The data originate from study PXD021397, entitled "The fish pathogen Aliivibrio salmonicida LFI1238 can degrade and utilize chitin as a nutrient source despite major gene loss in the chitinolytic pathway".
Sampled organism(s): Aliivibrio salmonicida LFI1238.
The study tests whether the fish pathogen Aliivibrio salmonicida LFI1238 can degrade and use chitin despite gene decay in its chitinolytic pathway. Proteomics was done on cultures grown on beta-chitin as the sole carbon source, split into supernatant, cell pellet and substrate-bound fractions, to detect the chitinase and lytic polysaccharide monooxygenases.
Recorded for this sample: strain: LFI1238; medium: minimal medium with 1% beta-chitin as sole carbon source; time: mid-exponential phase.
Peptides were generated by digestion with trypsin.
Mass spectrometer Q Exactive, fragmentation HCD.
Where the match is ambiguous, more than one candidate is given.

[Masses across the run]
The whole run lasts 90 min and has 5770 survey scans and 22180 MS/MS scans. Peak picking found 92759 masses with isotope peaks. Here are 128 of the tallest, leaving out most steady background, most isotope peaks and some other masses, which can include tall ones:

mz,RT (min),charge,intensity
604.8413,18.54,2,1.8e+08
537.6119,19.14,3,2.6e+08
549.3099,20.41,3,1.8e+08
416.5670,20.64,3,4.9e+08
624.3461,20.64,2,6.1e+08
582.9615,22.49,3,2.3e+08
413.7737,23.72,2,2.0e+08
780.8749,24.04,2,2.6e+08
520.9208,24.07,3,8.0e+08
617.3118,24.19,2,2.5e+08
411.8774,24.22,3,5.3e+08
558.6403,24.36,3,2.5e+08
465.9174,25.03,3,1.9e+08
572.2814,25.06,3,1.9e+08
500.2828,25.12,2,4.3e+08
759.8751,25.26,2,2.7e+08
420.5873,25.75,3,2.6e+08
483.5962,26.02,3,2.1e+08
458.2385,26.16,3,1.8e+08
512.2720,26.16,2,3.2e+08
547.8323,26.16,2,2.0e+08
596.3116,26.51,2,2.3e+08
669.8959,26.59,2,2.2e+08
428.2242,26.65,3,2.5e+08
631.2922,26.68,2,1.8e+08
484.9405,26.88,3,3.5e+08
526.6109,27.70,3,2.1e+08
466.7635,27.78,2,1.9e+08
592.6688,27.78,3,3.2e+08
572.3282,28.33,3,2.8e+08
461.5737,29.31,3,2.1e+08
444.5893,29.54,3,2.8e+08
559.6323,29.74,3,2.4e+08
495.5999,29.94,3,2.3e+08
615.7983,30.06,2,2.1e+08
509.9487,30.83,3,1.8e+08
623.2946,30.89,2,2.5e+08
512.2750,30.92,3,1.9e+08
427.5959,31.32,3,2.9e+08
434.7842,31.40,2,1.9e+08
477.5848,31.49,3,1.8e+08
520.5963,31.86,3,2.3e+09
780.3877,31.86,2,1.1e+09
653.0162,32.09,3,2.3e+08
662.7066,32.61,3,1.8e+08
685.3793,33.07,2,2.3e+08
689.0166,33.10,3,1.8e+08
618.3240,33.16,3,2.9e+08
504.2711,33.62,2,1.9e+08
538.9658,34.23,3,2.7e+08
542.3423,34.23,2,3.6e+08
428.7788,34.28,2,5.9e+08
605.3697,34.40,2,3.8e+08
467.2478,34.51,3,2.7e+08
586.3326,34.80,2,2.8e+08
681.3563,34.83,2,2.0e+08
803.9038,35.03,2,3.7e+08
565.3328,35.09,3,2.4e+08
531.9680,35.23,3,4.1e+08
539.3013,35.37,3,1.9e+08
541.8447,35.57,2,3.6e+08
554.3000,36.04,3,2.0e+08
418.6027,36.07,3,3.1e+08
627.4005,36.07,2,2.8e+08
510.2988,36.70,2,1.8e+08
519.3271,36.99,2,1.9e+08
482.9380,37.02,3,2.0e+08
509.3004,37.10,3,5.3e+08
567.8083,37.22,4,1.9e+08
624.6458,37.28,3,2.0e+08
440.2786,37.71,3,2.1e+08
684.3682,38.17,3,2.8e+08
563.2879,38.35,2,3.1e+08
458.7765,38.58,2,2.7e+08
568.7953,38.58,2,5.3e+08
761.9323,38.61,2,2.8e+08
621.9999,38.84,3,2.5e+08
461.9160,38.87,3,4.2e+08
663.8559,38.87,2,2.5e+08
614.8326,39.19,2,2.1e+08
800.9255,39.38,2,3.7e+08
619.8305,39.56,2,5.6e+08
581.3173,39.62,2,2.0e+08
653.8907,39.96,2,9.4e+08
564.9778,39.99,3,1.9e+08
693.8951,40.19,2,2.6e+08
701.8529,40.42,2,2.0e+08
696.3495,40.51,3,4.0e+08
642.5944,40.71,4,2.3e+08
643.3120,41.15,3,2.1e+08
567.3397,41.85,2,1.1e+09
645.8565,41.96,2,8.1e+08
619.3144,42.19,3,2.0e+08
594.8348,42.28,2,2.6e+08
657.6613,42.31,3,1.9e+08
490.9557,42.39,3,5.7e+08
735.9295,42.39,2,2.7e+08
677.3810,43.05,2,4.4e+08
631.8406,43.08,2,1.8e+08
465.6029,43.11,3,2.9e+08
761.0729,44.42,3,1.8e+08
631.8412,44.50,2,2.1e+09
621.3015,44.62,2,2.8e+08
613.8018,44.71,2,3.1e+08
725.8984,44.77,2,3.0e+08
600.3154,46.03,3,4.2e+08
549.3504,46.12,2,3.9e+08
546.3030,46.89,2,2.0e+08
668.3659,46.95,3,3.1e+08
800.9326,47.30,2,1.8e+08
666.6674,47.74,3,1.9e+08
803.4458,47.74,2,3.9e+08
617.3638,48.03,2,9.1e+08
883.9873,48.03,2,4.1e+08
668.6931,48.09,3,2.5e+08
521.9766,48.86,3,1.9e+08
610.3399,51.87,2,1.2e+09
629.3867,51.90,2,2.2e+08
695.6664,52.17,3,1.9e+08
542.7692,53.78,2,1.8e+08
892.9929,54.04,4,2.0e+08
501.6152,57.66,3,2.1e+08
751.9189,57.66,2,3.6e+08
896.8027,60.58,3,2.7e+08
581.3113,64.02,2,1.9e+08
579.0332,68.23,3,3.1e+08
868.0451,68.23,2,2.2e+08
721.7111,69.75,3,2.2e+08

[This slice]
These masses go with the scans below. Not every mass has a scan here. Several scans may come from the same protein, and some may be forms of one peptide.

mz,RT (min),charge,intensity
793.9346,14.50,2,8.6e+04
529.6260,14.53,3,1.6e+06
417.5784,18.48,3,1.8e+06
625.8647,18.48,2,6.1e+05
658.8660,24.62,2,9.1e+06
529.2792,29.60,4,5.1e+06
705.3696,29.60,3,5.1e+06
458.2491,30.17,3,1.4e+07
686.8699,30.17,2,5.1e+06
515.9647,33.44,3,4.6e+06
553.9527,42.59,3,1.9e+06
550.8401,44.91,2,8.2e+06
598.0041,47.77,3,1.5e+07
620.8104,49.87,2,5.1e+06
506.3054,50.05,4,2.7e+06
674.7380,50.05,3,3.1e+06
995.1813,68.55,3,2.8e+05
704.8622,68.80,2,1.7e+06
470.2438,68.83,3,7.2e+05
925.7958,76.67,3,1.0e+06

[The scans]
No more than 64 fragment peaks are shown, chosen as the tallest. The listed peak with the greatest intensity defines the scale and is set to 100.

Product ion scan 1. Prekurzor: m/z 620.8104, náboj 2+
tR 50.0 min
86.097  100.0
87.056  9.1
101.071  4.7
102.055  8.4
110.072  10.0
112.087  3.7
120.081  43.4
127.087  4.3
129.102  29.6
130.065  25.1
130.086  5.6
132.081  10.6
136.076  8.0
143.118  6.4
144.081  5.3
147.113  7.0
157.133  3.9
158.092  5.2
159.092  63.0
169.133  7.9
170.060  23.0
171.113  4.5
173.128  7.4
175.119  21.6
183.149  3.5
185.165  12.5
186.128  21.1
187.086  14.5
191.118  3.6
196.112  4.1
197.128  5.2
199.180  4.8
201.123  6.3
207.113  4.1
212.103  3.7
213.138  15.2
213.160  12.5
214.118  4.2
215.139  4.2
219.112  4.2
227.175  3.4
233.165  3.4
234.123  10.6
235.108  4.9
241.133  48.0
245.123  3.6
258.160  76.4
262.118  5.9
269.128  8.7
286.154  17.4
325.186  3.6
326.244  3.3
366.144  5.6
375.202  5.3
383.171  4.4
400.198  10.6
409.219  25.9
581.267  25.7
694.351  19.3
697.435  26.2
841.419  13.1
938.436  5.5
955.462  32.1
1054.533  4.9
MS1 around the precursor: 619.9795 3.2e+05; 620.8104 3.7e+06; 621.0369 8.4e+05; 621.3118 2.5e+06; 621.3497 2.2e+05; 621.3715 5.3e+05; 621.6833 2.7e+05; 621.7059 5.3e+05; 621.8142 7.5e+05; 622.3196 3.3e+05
Hits:
1. WVNFLGDFSR (prob. 99%)
Identified fragments: 86.097: immonium L/I, 258.160: a2, 159.092: immonium W, 120.081: immonium F, 955.462: y8, 409.219: y3, 581.267: y5, 175.119: y1, 694.351: y6, 286.154: b2, 841.419: y7, 234.123: internal NF-28, 400.198: b3, 87.056: immonium N, 143.118: internal LG-28, 262.118: internal NF, 938.436: y8-17, 375.202: internal NFL, 158.092: y1-17, 235.108: internal FS, 1054.533: y9, 171.113: internal LG, 383.171: b3-17, 214.118: internal VN, 207.113: internal FS-28, 112.087: immonium R-17, 245.123: y2-17

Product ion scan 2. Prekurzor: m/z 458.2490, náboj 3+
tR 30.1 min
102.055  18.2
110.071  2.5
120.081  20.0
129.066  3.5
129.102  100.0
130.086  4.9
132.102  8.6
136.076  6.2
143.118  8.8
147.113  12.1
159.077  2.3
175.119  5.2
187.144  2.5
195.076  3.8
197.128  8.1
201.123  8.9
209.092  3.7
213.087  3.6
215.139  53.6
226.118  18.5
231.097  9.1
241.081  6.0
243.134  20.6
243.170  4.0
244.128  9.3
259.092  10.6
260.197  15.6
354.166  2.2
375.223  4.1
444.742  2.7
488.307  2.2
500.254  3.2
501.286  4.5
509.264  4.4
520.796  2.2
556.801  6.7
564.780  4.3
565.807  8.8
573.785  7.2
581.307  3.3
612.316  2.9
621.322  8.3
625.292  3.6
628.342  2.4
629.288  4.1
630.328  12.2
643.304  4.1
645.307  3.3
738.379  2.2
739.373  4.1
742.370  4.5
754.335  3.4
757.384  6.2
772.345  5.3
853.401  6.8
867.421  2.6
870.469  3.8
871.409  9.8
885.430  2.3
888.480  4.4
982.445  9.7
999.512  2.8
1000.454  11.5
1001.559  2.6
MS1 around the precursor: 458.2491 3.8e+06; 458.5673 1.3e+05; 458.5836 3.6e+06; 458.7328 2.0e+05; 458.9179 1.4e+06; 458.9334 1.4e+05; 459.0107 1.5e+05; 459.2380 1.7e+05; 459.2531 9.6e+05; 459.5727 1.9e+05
Hits:
1. IEEIERDLDKL (prob. 99%)
Identified fragments: 215.139: a2, 243.134: b2, 102.055: immonium E, 260.197: y2, 630.328: y10(2+), 565.807: y9(2+), 132.102: y1, 621.322: b10(2+), 556.801: y9-18(2+), 501.286: y8(2+), 888.480: y7, 375.223: y3, 243.170: y2-17, 870.469: y7-18, 612.316: b10-18(2+), 444.742: y7(2+), 867.421: b7-18, 1001.559: y8, 885.430: b7, 488.307: y4, 354.166: b3-18

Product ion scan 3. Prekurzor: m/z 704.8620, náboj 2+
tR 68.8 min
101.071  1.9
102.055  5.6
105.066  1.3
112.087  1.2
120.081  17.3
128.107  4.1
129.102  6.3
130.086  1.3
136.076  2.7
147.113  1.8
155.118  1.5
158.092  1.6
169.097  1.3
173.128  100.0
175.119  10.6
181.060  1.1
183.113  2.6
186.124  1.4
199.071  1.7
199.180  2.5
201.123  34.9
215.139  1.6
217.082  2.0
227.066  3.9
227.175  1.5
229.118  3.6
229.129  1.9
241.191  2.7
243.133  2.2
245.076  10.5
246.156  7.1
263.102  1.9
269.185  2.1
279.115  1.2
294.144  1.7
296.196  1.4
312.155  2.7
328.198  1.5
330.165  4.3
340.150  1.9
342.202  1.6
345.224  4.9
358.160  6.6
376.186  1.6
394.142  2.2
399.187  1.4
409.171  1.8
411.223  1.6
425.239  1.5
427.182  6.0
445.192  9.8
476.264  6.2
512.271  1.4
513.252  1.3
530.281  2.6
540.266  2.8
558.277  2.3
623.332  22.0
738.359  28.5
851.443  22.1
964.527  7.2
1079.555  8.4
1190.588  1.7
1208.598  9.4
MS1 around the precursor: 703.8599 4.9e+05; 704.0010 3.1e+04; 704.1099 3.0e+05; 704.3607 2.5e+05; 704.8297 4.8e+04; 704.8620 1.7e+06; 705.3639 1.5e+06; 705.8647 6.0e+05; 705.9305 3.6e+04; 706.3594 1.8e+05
Hits:
1. SIEDLIDFMVAR (prob. 99%)
Identified fragments: 173.128: a2, 201.123: b2, 738.359: y6, 851.443: y7, 623.332: y5, 120.081: immonium F, 175.119: y1, 245.076: internal ED, 445.192: b4, 1208.598: y10, 1079.555: y9, 964.527: y8, 246.156: y2, 358.160: internal IED, 476.264: y4, 427.182: b4-18, 102.055: immonium E, 345.224: y3, 330.165: b3, 227.066: internal ED-18, 229.118: internal DL, 540.266: b5-18, 312.155: b3-18, 183.113: b2-18, 530.281: a5, 199.180: internal LI-28, 558.277: b5, 243.133: internal IE, 394.142: internal DFM, 217.082: internal ED-28, 340.150: internal IED-18, 229.129: y2-17, 263.102: internal DF, 1190.588: y10-18, 215.139: internal IE-28, 376.186: internal IDF, 158.092: y1-17, 342.202: internal DLI, 328.198: y3-17, 227.175: internal LI, 279.115: internal FM, 112.087: immonium R-17

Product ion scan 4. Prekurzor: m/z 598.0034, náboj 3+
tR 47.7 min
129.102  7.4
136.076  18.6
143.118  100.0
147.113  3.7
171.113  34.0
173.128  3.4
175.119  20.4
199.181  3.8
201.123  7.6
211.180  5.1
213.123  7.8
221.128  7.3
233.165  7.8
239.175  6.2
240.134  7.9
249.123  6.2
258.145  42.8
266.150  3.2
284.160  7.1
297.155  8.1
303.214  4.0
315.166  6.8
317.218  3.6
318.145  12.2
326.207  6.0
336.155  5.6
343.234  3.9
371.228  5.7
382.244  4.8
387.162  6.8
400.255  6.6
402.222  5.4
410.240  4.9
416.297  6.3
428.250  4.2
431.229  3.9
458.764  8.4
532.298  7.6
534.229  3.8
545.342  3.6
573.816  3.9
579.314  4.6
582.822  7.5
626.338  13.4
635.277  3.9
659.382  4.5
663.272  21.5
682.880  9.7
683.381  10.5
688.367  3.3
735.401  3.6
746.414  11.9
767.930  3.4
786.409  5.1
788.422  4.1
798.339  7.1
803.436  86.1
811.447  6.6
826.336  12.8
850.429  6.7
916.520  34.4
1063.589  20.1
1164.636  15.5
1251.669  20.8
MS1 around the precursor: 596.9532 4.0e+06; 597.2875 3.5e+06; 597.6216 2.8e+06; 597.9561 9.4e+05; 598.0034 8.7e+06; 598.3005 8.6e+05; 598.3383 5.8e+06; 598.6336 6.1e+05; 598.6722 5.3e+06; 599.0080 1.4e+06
Hits:
1. GLSGLLSTFIGSNELKR (prob. 99%)
Identified fragments: 143.118: a2, 803.436: y7, 258.145: b3, 916.520: y8, 171.113: b2, 1251.669: y11, 175.119: y1, 1063.589: y9, 1164.636: y10, 626.338: y11(2+), 318.145: internal STF-18, 746.414: y6, 683.381: y12(2+) M+1, 682.880: y12(2+), 458.764: y8(2+), 297.155: b4-18, 240.134: b3-18, 201.123: internal LS, 532.298: y9(2+), 582.822: y10(2+), 221.128: internal TF-28, 315.166: b4, 400.255: a5, 811.447: y15(2+), 416.297: y3, 249.123: internal TF, 371.228: internal ELK, 336.155: internal STF, 402.222: y7(2+), 786.409: y7-17, 410.240: b5-18, 659.382: y5, 428.250: b5, 303.214: y2, 573.816: y10-18(2+), 545.342: y4, 767.930: y14(2+), 173.128: internal LS-28
Likely interfering peptide: RDDFEYIDGVFDAVK/3 at m/z 596.95, with 147.113: y1, 317.218: y3, 387.162: b3, 534.229: b4, 579.314: y5, 663.272: b5, 735.401: y7, 826.336: b6, 850.429: y8

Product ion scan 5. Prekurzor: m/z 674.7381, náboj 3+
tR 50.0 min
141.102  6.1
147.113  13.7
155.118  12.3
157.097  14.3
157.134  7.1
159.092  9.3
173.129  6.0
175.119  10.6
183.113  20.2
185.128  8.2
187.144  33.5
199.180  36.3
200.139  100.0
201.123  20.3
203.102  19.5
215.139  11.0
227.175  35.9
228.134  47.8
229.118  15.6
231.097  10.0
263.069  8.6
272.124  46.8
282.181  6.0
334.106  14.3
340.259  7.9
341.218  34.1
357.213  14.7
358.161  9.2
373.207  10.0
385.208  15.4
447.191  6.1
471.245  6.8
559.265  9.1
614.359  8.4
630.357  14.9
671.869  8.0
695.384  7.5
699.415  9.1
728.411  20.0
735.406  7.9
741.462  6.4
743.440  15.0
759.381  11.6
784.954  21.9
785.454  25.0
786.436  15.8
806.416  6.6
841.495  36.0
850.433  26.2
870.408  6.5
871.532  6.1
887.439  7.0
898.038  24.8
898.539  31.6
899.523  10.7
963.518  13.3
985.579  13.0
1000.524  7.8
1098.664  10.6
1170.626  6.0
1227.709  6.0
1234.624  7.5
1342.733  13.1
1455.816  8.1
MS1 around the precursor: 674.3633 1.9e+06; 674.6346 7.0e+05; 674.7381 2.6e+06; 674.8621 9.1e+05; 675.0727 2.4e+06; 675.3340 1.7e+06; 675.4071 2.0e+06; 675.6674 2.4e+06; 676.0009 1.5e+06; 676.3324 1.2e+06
Hits:
1. NLILIIDELNKITRPEK (prob. 99%)
Identified fragments: 200.139: a2, 228.134: b2, 841.495: y14(2+), 341.218: b3, 898.539: y15(2+) M+1, 785.454: y13(2+) M+1, 898.038: y15(2+), 784.954: y13(2+), 728.411: y12(2+), 743.440: y6, 630.357: y5, 147.113: y1, 1342.733: y11, 985.579: y8, 1098.664: y9, 373.207: y3, 358.161: internal IDE, 614.359: y10(2+), 1455.816: y12, 671.869: y11(2+), 340.259: internal LIL, 471.245: internal IIDE, 871.532: y7, 1227.709: y10

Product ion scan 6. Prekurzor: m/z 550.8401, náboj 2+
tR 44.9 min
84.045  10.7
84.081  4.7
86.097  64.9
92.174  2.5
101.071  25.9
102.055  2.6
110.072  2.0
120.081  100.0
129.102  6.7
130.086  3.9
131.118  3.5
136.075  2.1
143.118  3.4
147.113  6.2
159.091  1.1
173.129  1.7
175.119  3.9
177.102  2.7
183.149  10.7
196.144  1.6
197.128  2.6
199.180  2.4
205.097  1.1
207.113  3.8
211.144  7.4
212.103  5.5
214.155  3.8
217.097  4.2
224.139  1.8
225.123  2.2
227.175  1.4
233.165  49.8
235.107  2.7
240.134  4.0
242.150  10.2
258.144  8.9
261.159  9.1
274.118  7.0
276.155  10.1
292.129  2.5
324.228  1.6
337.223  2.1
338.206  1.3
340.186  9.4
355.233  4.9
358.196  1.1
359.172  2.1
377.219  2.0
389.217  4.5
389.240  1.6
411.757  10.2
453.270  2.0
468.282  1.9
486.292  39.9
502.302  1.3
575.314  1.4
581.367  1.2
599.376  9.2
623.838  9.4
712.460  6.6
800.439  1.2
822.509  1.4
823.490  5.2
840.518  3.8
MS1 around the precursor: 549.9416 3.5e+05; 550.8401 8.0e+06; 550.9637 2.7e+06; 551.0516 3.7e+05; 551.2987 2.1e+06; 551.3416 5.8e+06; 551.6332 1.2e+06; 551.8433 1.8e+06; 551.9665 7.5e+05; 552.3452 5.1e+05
Hits:
1. FLQLLPIEK (prob. 99%)
Identified fragments: 120.081: immonium F, 86.097: immonium L/I, 233.165: a2, 486.292: y4, 101.071: immonium Q, 183.149: internal LP-28, 84.045: immonium E-18, 411.757: y7-18(2+), 242.150: internal LQ, 276.155: y2, 340.186: internal PIE, 599.376: y5, 261.159: b2, 258.144: y2-18, 211.144: internal LP, 129.102: y1-18, 712.460: y6, 147.113: y1, 823.490: y7-17, 355.233: internal LQL, 84.081: immonium K-17, 389.217: b3, 130.086: y1-17, 214.155: internal LQ-28, 840.518: y7, 102.055: immonium E, 199.180: internal LL-28, 453.270: internal LPIE, 468.282: y4-18, 389.240: y3, 324.228: internal LLP, 227.175: internal LL, 822.509: y7-18, 502.302: b4, 581.367: y5-18

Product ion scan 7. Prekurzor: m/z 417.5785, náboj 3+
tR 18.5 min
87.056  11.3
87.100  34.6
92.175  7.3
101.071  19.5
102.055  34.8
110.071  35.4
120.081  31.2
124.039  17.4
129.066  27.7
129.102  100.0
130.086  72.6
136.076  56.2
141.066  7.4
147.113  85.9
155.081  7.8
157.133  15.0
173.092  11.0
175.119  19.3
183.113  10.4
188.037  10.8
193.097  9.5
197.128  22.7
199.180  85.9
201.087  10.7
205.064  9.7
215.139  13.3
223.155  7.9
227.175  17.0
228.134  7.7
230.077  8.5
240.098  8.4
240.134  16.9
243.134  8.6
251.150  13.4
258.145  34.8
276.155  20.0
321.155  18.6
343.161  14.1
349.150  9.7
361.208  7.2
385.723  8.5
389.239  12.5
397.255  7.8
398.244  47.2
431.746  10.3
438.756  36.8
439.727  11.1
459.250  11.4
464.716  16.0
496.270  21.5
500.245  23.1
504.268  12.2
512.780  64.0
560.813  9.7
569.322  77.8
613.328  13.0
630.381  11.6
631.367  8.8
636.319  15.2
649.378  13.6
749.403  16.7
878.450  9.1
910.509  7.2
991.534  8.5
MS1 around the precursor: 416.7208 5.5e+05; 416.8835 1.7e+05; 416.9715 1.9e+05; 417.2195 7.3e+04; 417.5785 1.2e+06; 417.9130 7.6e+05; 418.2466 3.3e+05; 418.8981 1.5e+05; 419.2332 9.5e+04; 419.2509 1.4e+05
Hits:
1. ILNDLRHLEK (prob. 95%)
Identified fragments: 129.102: y1-18, 147.113: y1, 199.180: a2, 130.086: y1-17, 512.780: y8(2+), 398.244: y6(2+), 110.071: immonium H, 102.055: immonium E, 258.145: y2-18, 276.155: y2, 227.175: b2, 343.161: internal LND, 251.150: internal HL, 215.139: internal LE-28, 389.239: y3, 504.268: y8-17(2+), 87.056: immonium N, 431.746: b7(2+), 560.813: y9-17(2+), 243.134: internal LE, 230.077: internal ND, 223.155: internal HL-28, 228.134: internal LN, 910.509: y7

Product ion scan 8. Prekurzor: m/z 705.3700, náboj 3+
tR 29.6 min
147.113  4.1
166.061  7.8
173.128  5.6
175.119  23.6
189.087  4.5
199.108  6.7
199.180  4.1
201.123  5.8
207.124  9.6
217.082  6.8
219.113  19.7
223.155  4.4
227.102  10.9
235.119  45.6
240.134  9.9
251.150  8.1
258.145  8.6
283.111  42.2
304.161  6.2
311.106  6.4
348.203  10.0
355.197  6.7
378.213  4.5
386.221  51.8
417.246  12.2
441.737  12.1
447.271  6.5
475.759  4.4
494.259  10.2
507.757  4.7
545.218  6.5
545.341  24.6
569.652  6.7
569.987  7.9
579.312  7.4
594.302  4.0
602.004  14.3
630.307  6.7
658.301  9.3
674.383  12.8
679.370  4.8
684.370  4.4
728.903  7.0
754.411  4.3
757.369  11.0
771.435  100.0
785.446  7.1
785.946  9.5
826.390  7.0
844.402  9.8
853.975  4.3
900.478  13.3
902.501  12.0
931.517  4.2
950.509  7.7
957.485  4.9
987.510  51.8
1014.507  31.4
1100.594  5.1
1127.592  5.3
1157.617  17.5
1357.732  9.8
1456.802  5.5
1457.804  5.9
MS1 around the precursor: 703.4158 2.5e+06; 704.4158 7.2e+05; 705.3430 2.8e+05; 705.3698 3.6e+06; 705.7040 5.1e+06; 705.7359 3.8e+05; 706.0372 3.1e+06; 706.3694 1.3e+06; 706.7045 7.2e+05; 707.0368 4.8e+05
Hits:
1. M[Oxidation]YPHLVSLGISEPEKIER (prob. 99%)
Identified fragments: 771.435: y6, 386.221: y6(2+), 987.510: y8, 235.119: internal PH, 283.111: a2, 1014.507: b9, 545.341: y4, 175.119: y1, 1157.617: y10, 602.004: y16(3+), 900.478: y7, 674.383: y5, 417.246: y3, 441.737: y7-18(2+), 902.501: y16(2+), 757.369: b6, 227.102: internal EP, 494.259: y8(2+), 348.203: internal PHL, 240.134: internal EK-18, 844.402: b7, 1357.732: y12, 207.124: internal PH-28, 785.946: y14(2+) M+1, 658.301: b5, 258.145: internal EK, 251.150: internal HL, 569.987: y15(3+) M+1, 950.509: b9-64, 579.312: y10(2+), 785.446: y14(2+), 826.390: b7-18, 728.903: y13(2+), 217.082: internal SE, 569.652: y15(3+), 630.307: a5, 355.197: internal PEK, 199.108: internal EP-28, 447.271: internal PHLV, 545.218: b4, 311.106: b2, 304.161: y2, 1457.804: y13 M+1, 201.123: internal SL, 173.128: internal SL-28, 1456.802: y13, 1127.592: b10, 1100.594: y9, 957.485: b8, 679.370: y12(2+), 507.757: b9(2+), 189.087: internal SE-28, 223.155: internal HL-28, 754.411: y6-17, 853.975: y15(2+), 594.302: b5-64

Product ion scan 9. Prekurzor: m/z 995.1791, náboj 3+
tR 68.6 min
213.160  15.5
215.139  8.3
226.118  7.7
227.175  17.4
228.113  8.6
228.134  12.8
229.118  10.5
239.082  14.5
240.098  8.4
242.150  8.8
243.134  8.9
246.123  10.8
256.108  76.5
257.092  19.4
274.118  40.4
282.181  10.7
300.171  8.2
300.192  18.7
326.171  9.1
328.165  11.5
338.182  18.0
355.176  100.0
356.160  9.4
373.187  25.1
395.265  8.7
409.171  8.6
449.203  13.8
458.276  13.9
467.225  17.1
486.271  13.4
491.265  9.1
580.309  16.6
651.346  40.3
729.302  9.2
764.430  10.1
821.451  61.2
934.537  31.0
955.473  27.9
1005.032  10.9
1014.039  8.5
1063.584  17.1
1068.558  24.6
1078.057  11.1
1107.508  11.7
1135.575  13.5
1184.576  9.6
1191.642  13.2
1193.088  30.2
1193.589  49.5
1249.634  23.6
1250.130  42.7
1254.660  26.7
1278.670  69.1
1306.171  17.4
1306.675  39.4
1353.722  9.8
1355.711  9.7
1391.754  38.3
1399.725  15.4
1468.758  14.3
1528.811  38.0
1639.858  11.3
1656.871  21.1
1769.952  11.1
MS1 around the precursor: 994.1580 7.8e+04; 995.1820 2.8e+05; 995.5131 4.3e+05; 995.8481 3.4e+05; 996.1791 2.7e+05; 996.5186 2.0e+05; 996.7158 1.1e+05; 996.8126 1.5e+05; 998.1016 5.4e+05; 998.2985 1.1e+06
Hits:
1. WSVLLDDEQQLQHLSQEIGIAIERY (prob. 99%)
Identified fragments: 355.176: b3-18, 256.108: b2-18, 1278.670: y11, 821.451: y7, 1193.589: y20(2+) M+1, 1250.130: y21(2+) M+1, 274.118: b2, 651.346: y5, 1306.675: y22(2+) M+1, 1391.754: y12, 1528.811: y13, 934.537: y8, 1193.088: y20(2+), 373.187: b3, 1249.634: y21(2+), 1656.871: y14, 300.192: internal SVL, 338.182: y2, 1306.171: y22(2+), 227.175: internal LL, 467.225: y3, 1063.584: y9, 580.309: y4, 213.160: internal VL, 458.276: a4, 1135.575: y19(2+), 486.271: b4, 1191.642: y10, 1639.858: y14-17, 1078.057: y18(2+), 1769.952: y15, 1005.032: y17-17(2+), 246.123: a2, 282.181: internal SVL-18, 229.118: internal LD, 764.430: y6, 1355.711: y23(2+), 1184.576: y20-17(2+), 243.134: internal EI, 242.150: internal QL, 215.139: internal EI-28

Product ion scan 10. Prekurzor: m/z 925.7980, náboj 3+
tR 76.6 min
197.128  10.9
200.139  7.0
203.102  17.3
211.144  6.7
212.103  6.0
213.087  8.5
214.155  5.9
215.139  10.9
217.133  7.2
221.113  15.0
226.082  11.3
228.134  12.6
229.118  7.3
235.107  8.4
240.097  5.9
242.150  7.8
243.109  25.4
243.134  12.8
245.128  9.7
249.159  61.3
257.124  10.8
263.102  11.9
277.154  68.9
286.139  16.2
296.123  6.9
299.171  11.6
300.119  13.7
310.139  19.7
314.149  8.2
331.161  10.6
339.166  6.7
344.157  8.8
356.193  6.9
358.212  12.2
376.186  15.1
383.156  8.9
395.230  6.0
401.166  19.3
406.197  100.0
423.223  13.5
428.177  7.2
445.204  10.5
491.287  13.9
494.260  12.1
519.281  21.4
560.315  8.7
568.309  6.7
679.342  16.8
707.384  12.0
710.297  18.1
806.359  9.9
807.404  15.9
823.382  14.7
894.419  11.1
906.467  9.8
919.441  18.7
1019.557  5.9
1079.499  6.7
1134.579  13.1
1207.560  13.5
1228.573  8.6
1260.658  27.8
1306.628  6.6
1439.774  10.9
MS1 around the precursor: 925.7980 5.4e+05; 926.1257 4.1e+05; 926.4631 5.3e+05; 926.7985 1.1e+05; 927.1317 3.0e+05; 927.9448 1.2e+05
Hits:
1. YLEIPSDTPPDIAGQQVIDFLNQTT (prob. 90%)
Identified fragments: 406.197: b3, 277.154: b2, 249.159: a2, 519.281: b4, 310.139: internal PPD, 401.166: internal PSDT, 919.441: b8, 203.102: y2-18, 376.186: internal IDF, 221.113: y2, 491.287: a4, 300.119: internal PSD, 423.223: internal PPDI, 494.260: internal PPDIA, 257.124: internal AGQ, 331.161: y3-18, 445.204: y4-18, 344.157: internal NQT, 1228.573: b11, 242.150: internal IAG, 356.193: internal QQV

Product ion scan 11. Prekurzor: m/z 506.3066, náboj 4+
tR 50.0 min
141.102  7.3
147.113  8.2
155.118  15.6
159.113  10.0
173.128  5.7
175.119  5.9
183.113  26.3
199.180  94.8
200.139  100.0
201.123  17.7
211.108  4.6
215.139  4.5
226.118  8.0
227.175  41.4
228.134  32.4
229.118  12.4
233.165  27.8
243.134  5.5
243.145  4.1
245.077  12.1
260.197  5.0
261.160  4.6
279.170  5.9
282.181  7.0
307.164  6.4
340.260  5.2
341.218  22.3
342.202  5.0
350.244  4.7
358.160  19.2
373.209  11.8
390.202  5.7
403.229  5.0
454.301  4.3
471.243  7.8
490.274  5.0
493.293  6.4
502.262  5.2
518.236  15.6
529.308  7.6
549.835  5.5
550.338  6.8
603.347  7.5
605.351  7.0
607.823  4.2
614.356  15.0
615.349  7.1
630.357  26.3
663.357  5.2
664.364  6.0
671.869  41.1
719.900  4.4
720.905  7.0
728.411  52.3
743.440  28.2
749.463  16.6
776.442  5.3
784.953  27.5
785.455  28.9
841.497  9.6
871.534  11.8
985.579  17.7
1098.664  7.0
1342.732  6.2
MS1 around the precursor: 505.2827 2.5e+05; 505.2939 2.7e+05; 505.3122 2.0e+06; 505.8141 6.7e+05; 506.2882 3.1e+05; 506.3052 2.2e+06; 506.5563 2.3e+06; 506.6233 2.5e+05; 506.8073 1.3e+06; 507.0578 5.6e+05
The same neutral mass as scan 5, at another charge and at about the same time. The peaks in common include scan 5's y8, y9, y10(2+), y11, y11(2+), y12(2+), y13(2+) and y14(2+).
Hits:
1. NLILIIDELNKITRPEK (prob. 99%)
Identified fragments: 200.139: a2, 199.180: internal LI-28, 728.411: y12(2+), 227.175: internal LI, 671.869: y11(2+), 228.134: b2, 785.455: y13(2+) M+1, 743.440: y6, 784.953: y13(2+), 630.357: y5, 341.218: b3, 358.160: internal IDE, 201.123: internal ID-28, 985.579: y8, 614.356: y10(2+), 229.118: internal ID, 245.077: internal DE, 373.209: y3, 871.534: y7, 841.497: y14(2+), 147.113: y1, 471.243: internal IIDE, 529.308: y4, 605.351: y10-18(2+), 1098.664: y9, 550.338: y9(2+) M+1, 493.293: y8(2+), 1342.732: y11, 243.134: internal EL, 549.835: y9(2+), 776.442: y13-17(2+), 663.357: y11-17(2+), 340.260: internal LIL, 342.202: internal IID, 211.108: b2-17, 215.139: internal IT, 719.900: y12-17(2+), 454.301: b4, 243.145: internal NK

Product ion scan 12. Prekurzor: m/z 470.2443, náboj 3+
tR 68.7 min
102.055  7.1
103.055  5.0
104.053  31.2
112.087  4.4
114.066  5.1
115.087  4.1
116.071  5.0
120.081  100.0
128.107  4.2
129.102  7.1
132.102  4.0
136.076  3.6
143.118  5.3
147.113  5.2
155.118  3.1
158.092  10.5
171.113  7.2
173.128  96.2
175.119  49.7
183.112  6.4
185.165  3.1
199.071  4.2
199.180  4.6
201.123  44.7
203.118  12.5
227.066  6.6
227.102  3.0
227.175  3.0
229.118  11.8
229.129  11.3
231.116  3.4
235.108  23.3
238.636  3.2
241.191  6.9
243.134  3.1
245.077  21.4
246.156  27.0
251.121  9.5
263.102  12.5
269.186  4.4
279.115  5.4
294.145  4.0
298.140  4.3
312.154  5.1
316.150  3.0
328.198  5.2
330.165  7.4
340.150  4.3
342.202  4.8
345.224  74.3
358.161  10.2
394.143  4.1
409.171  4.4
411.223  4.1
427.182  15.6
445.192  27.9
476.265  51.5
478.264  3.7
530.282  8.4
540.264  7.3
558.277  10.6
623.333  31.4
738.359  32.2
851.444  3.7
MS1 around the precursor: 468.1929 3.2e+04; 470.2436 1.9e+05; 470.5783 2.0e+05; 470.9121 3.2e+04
Same neutral mass as scan 3, in a different charge state and at about the same time. Recurring here: scan 3's b5, y1, y2, y3, y4, y5, y6 and y7.
Hits:
1. SIEDLIDFMVAR (prob. 99%)
Identified fragments: 120.081: immonium F, 173.128: a2, 345.224: y3, 476.265: y4, 175.119: y1, 201.123: b2, 738.359: y6, 623.333: y5, 104.053: immonium M, 445.192: b4, 246.156: y2, 235.108: internal DF-28, 245.077: internal ED, 427.182: b4-18, 263.102: internal DF, 229.118: internal DL, 229.129: y2-17, 558.277: b5, 158.092: y1-17, 358.161: internal IED, 251.121: internal FM-28, 530.282: a5, 330.165: b3, 540.264: b5-18, 171.113: internal VA, 102.055: immonium E, 227.066: internal ED-18, 183.112: b2-18, 279.115: internal FM, 143.118: internal VA-28, 328.198: y3-17, 312.154: b3-18, 342.202: internal DLI, 199.180: internal LI-28, 112.087: immonium R-17, 340.150: internal IED-18, 394.143: internal DFM, 851.444: y7, 231.116: internal MV, 238.636: y4(2+), 243.134: internal IE, 227.175: internal LI

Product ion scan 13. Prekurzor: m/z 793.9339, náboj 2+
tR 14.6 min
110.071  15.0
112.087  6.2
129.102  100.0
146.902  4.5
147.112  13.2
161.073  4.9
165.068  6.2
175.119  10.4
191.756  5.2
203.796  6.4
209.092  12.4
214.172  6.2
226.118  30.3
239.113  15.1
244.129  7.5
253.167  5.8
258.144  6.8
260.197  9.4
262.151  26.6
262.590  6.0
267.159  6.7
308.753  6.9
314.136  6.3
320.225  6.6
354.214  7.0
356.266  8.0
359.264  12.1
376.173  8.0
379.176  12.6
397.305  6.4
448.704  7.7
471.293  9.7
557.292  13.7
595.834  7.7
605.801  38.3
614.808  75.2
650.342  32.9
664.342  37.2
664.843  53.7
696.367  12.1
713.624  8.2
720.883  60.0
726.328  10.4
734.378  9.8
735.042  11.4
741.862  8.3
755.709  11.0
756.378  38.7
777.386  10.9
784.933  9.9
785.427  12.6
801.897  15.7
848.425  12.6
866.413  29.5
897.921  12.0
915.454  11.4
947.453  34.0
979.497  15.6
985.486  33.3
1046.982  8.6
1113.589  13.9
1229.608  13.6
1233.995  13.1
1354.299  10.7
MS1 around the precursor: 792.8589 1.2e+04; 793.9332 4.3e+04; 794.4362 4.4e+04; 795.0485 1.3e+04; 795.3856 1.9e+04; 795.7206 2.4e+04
Hits:
1. YSLRQEAHKDVLK (prob. 99%)
Identified fragments: 129.102: y1-18, 614.808: b10(2+), 720.883: b12(2+), 664.843: b11(2+) M+1, 605.801: b10-18(2+), 664.342: b11(2+), 985.486: b8, 110.071: immonium H, 1113.589: b9, 557.292: b9(2+), 147.112: y1, 848.425: b7, 785.427: prec-17(2+), 359.264: y3, 777.386: b6, 784.933: prec-18(2+), 260.197: y2, 112.087: immonium R-17

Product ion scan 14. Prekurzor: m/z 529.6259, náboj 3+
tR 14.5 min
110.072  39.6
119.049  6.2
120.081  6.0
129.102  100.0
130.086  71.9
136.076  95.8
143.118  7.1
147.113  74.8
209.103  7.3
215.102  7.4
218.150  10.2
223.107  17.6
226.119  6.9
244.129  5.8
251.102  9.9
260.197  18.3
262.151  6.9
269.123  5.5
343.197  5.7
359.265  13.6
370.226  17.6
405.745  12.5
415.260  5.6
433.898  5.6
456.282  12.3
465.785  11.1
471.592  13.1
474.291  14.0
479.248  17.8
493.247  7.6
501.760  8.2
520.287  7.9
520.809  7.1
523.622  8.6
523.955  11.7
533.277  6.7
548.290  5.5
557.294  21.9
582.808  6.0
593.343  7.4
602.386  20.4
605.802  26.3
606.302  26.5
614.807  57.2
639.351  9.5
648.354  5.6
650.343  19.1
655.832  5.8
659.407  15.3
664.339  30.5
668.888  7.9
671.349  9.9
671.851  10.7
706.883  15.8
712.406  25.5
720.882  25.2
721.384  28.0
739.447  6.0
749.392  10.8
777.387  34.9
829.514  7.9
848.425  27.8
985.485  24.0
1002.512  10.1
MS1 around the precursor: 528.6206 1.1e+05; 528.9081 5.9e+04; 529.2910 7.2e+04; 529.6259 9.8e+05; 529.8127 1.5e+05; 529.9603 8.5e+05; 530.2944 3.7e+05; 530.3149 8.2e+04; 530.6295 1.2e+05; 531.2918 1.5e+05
The same neutral mass as scan 13, in a different charge state and at about the same time. Recurring here: scan 13's b8, b9(2+), b10(2+), b11(2+), b12(2+), y1, y2 and y3.
Hits:
1. YSLRQEAHKDVLK (prob. 99%)
Identified fragments: 129.102: y1-18, 136.076: immonium Y, 147.113: y1, 130.086: y1-17, 614.807: b10(2+), 110.072: immonium H, 777.387: b6, 664.339: b11(2+), 721.384: b12(2+) M+1, 848.425: b7, 606.302: b10-18(2+) M+1, 605.802: b10-18(2+), 712.406: y12(2+), 720.882: b12(2+), 985.485: b8, 557.294: b9(2+), 602.386: y5, 260.197: y2, 370.226: y6(2+), 223.107: a2, 474.291: y4, 359.265: y3, 405.745: y7(2+), 456.282: y4-18, 523.955: prec-17(3+), 749.392: a6, 251.102: b2, 523.622: prec-18(3+), 520.287: b4, 668.888: y11(2+), 493.247: b8(2+), 215.102: internal DV, 209.103: internal AH, 739.447: y6, 244.129: internal KD, 655.832: b11-17(2+), 343.197: internal KDV, 548.290: b9-18(2+)

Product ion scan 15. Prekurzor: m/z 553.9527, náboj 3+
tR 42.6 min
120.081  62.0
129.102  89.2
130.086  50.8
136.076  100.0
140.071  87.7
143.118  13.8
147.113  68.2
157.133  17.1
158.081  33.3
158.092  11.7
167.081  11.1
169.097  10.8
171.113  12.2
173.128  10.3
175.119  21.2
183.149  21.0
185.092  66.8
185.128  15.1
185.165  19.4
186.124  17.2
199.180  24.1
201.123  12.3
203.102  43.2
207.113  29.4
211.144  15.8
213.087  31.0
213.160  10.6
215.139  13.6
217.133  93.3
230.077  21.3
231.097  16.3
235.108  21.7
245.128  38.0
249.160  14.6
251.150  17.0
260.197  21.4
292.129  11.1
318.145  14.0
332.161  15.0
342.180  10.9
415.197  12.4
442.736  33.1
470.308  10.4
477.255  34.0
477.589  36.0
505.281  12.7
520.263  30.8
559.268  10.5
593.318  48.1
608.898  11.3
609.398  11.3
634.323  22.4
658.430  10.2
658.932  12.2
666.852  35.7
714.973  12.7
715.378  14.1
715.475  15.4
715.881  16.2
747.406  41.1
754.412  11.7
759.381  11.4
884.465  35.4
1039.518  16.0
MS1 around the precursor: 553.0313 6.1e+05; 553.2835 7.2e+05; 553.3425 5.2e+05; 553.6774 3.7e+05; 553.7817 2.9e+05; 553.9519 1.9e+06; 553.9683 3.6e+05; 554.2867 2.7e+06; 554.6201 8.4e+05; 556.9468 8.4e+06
Hits:
1. ETPFSTLHLENMLK (prob. 99%)
Identified fragments: 129.102: y1-18, 147.113: y1, 120.081: immonium F, 130.086: y1-17, 593.318: y10(2+), 203.102: a2, 747.406: y6, 477.589: y12(3+) M+1, 666.852: y11(2+), 884.465: y7, 477.255: y12(3+), 442.736: y7(2+), 213.087: b2-18, 634.323: y5, 260.197: y2, 231.097: b2, 715.881: y12(2+) M+1, 332.161: internal PFS, 715.378: y12(2+), 505.281: y4

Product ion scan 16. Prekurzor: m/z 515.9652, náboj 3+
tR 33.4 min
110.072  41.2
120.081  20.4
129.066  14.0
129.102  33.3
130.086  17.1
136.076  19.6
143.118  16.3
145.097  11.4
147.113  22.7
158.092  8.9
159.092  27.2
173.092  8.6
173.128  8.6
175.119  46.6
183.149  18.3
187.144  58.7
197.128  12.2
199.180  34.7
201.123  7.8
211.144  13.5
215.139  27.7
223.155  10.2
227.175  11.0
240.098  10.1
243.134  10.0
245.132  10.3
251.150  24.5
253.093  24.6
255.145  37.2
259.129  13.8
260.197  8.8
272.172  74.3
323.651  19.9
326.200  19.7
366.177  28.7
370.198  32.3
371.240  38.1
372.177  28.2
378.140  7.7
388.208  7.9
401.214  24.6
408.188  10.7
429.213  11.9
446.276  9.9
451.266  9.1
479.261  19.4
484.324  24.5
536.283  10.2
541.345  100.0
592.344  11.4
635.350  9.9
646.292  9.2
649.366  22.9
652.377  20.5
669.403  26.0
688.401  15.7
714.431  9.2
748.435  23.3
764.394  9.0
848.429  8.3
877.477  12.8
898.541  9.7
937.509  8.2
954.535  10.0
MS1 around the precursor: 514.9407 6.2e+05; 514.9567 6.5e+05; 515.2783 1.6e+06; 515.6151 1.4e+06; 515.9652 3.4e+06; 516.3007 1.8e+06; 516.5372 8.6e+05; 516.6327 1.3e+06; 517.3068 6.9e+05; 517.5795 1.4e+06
Hits:
1. ILDHLGVEQGLVPR (prob. 99%)
Identified fragments: 541.345: y5, 272.172: y2, 175.119: y1, 110.072: immonium H, 371.240: y3, 255.145: y2-17, 199.180: a2, 366.177: internal LDH, 669.403: y6, 253.093: internal DH, 484.324: y4, 251.150: internal HL, 748.435: b7, 649.366: b6, 652.377: y6-17, 479.261: b4, 877.477: b8, 197.128: internal VP, 592.344: b5, 227.175: b2, 223.155: internal HL-28, 954.535: y9, 451.266: a4, 158.092: y1-17, 937.509: y9-17

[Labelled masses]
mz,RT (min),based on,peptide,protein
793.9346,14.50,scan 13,YSLRQEAHKDVLK,Uncharacterized protein (B6EK61)
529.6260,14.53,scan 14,YSLRQEAHKDVLK,Uncharacterized protein (B6EK61)
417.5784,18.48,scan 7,ILNDLRHLEK,Uncharacterized protein (B6EK61)
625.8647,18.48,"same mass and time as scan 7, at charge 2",ILNDLRHLEK,Uncharacterized protein (B6EK61)
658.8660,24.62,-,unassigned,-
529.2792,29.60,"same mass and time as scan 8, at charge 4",M[Oxidation]YPHLVSLGISEPEKIER,Uncharacterized protein (B6EK61)
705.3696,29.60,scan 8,M[Oxidation]YPHLVSLGISEPEKIER,Uncharacterized protein (B6EK61)
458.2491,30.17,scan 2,IEEIERDLDKL,Uncharacterized protein (B6EK61)
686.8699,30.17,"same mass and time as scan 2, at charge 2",IEEIERDLDKL,Uncharacterized protein (B6EK61)
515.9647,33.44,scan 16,ILDHLGVEQGLVPR,ubiX
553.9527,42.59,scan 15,ETPFSTLHLENMLK,ubiX
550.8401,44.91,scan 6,FLQLLPIEK,Phospholipase D (B6EI29)
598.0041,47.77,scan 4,GLSGLLSTFIGSNELKR,Sporulation-control protein (B6ENZ8)
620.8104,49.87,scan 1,WVNFLGDFSR,Phospholipase D (B6EI29)
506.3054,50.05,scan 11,NLILIIDELNKITRPEK,Uncharacterized protein (B6EK61)
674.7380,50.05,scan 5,NLILIIDELNKITRPEK,Uncharacterized protein (B6EK61)
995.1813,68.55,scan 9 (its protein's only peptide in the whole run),WSVLLDDEQQLQHLSQEIGIAIERY,Phosphotransferase system IIA component (B6ER49) (rests on one peptide)
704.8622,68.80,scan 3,SIEDLIDFMVAR,ubiX
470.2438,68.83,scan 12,SIEDLIDFMVAR,ubiX
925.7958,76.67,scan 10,YLEIPSDTPPDIAGQQVIDFLNQTT,Sporulation-control protein (B6ENZ8)

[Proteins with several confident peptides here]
- Scans 1 and 6: 2 peptides of Phospholipase D (VSAL_I2081, B6EI29). These scans cover residues 157-166 and 500-508 of its 510 residues.
- Scans 2, 5, 7, 8, 11, 13 and 14: 5 peptides of Uncharacterized protein (VSAL_I2431, B6EK61). These scans cover residues 1-31, 75-91, 101-110 and 116-126 of its 126 residues.
- Scans 3, 12, 15 and 16: 3 peptides of Flavin prenyltransferase UbiX (ubiX, B6EPV5). These scans cover residues 141-154 and 175-200 of its 209 residues.
- Scans 4 and 10: 2 peptides of Sporulation-control protein (VSAL_I0048, B6ENZ8). These scans cover residues 220-261 of its 261 residues.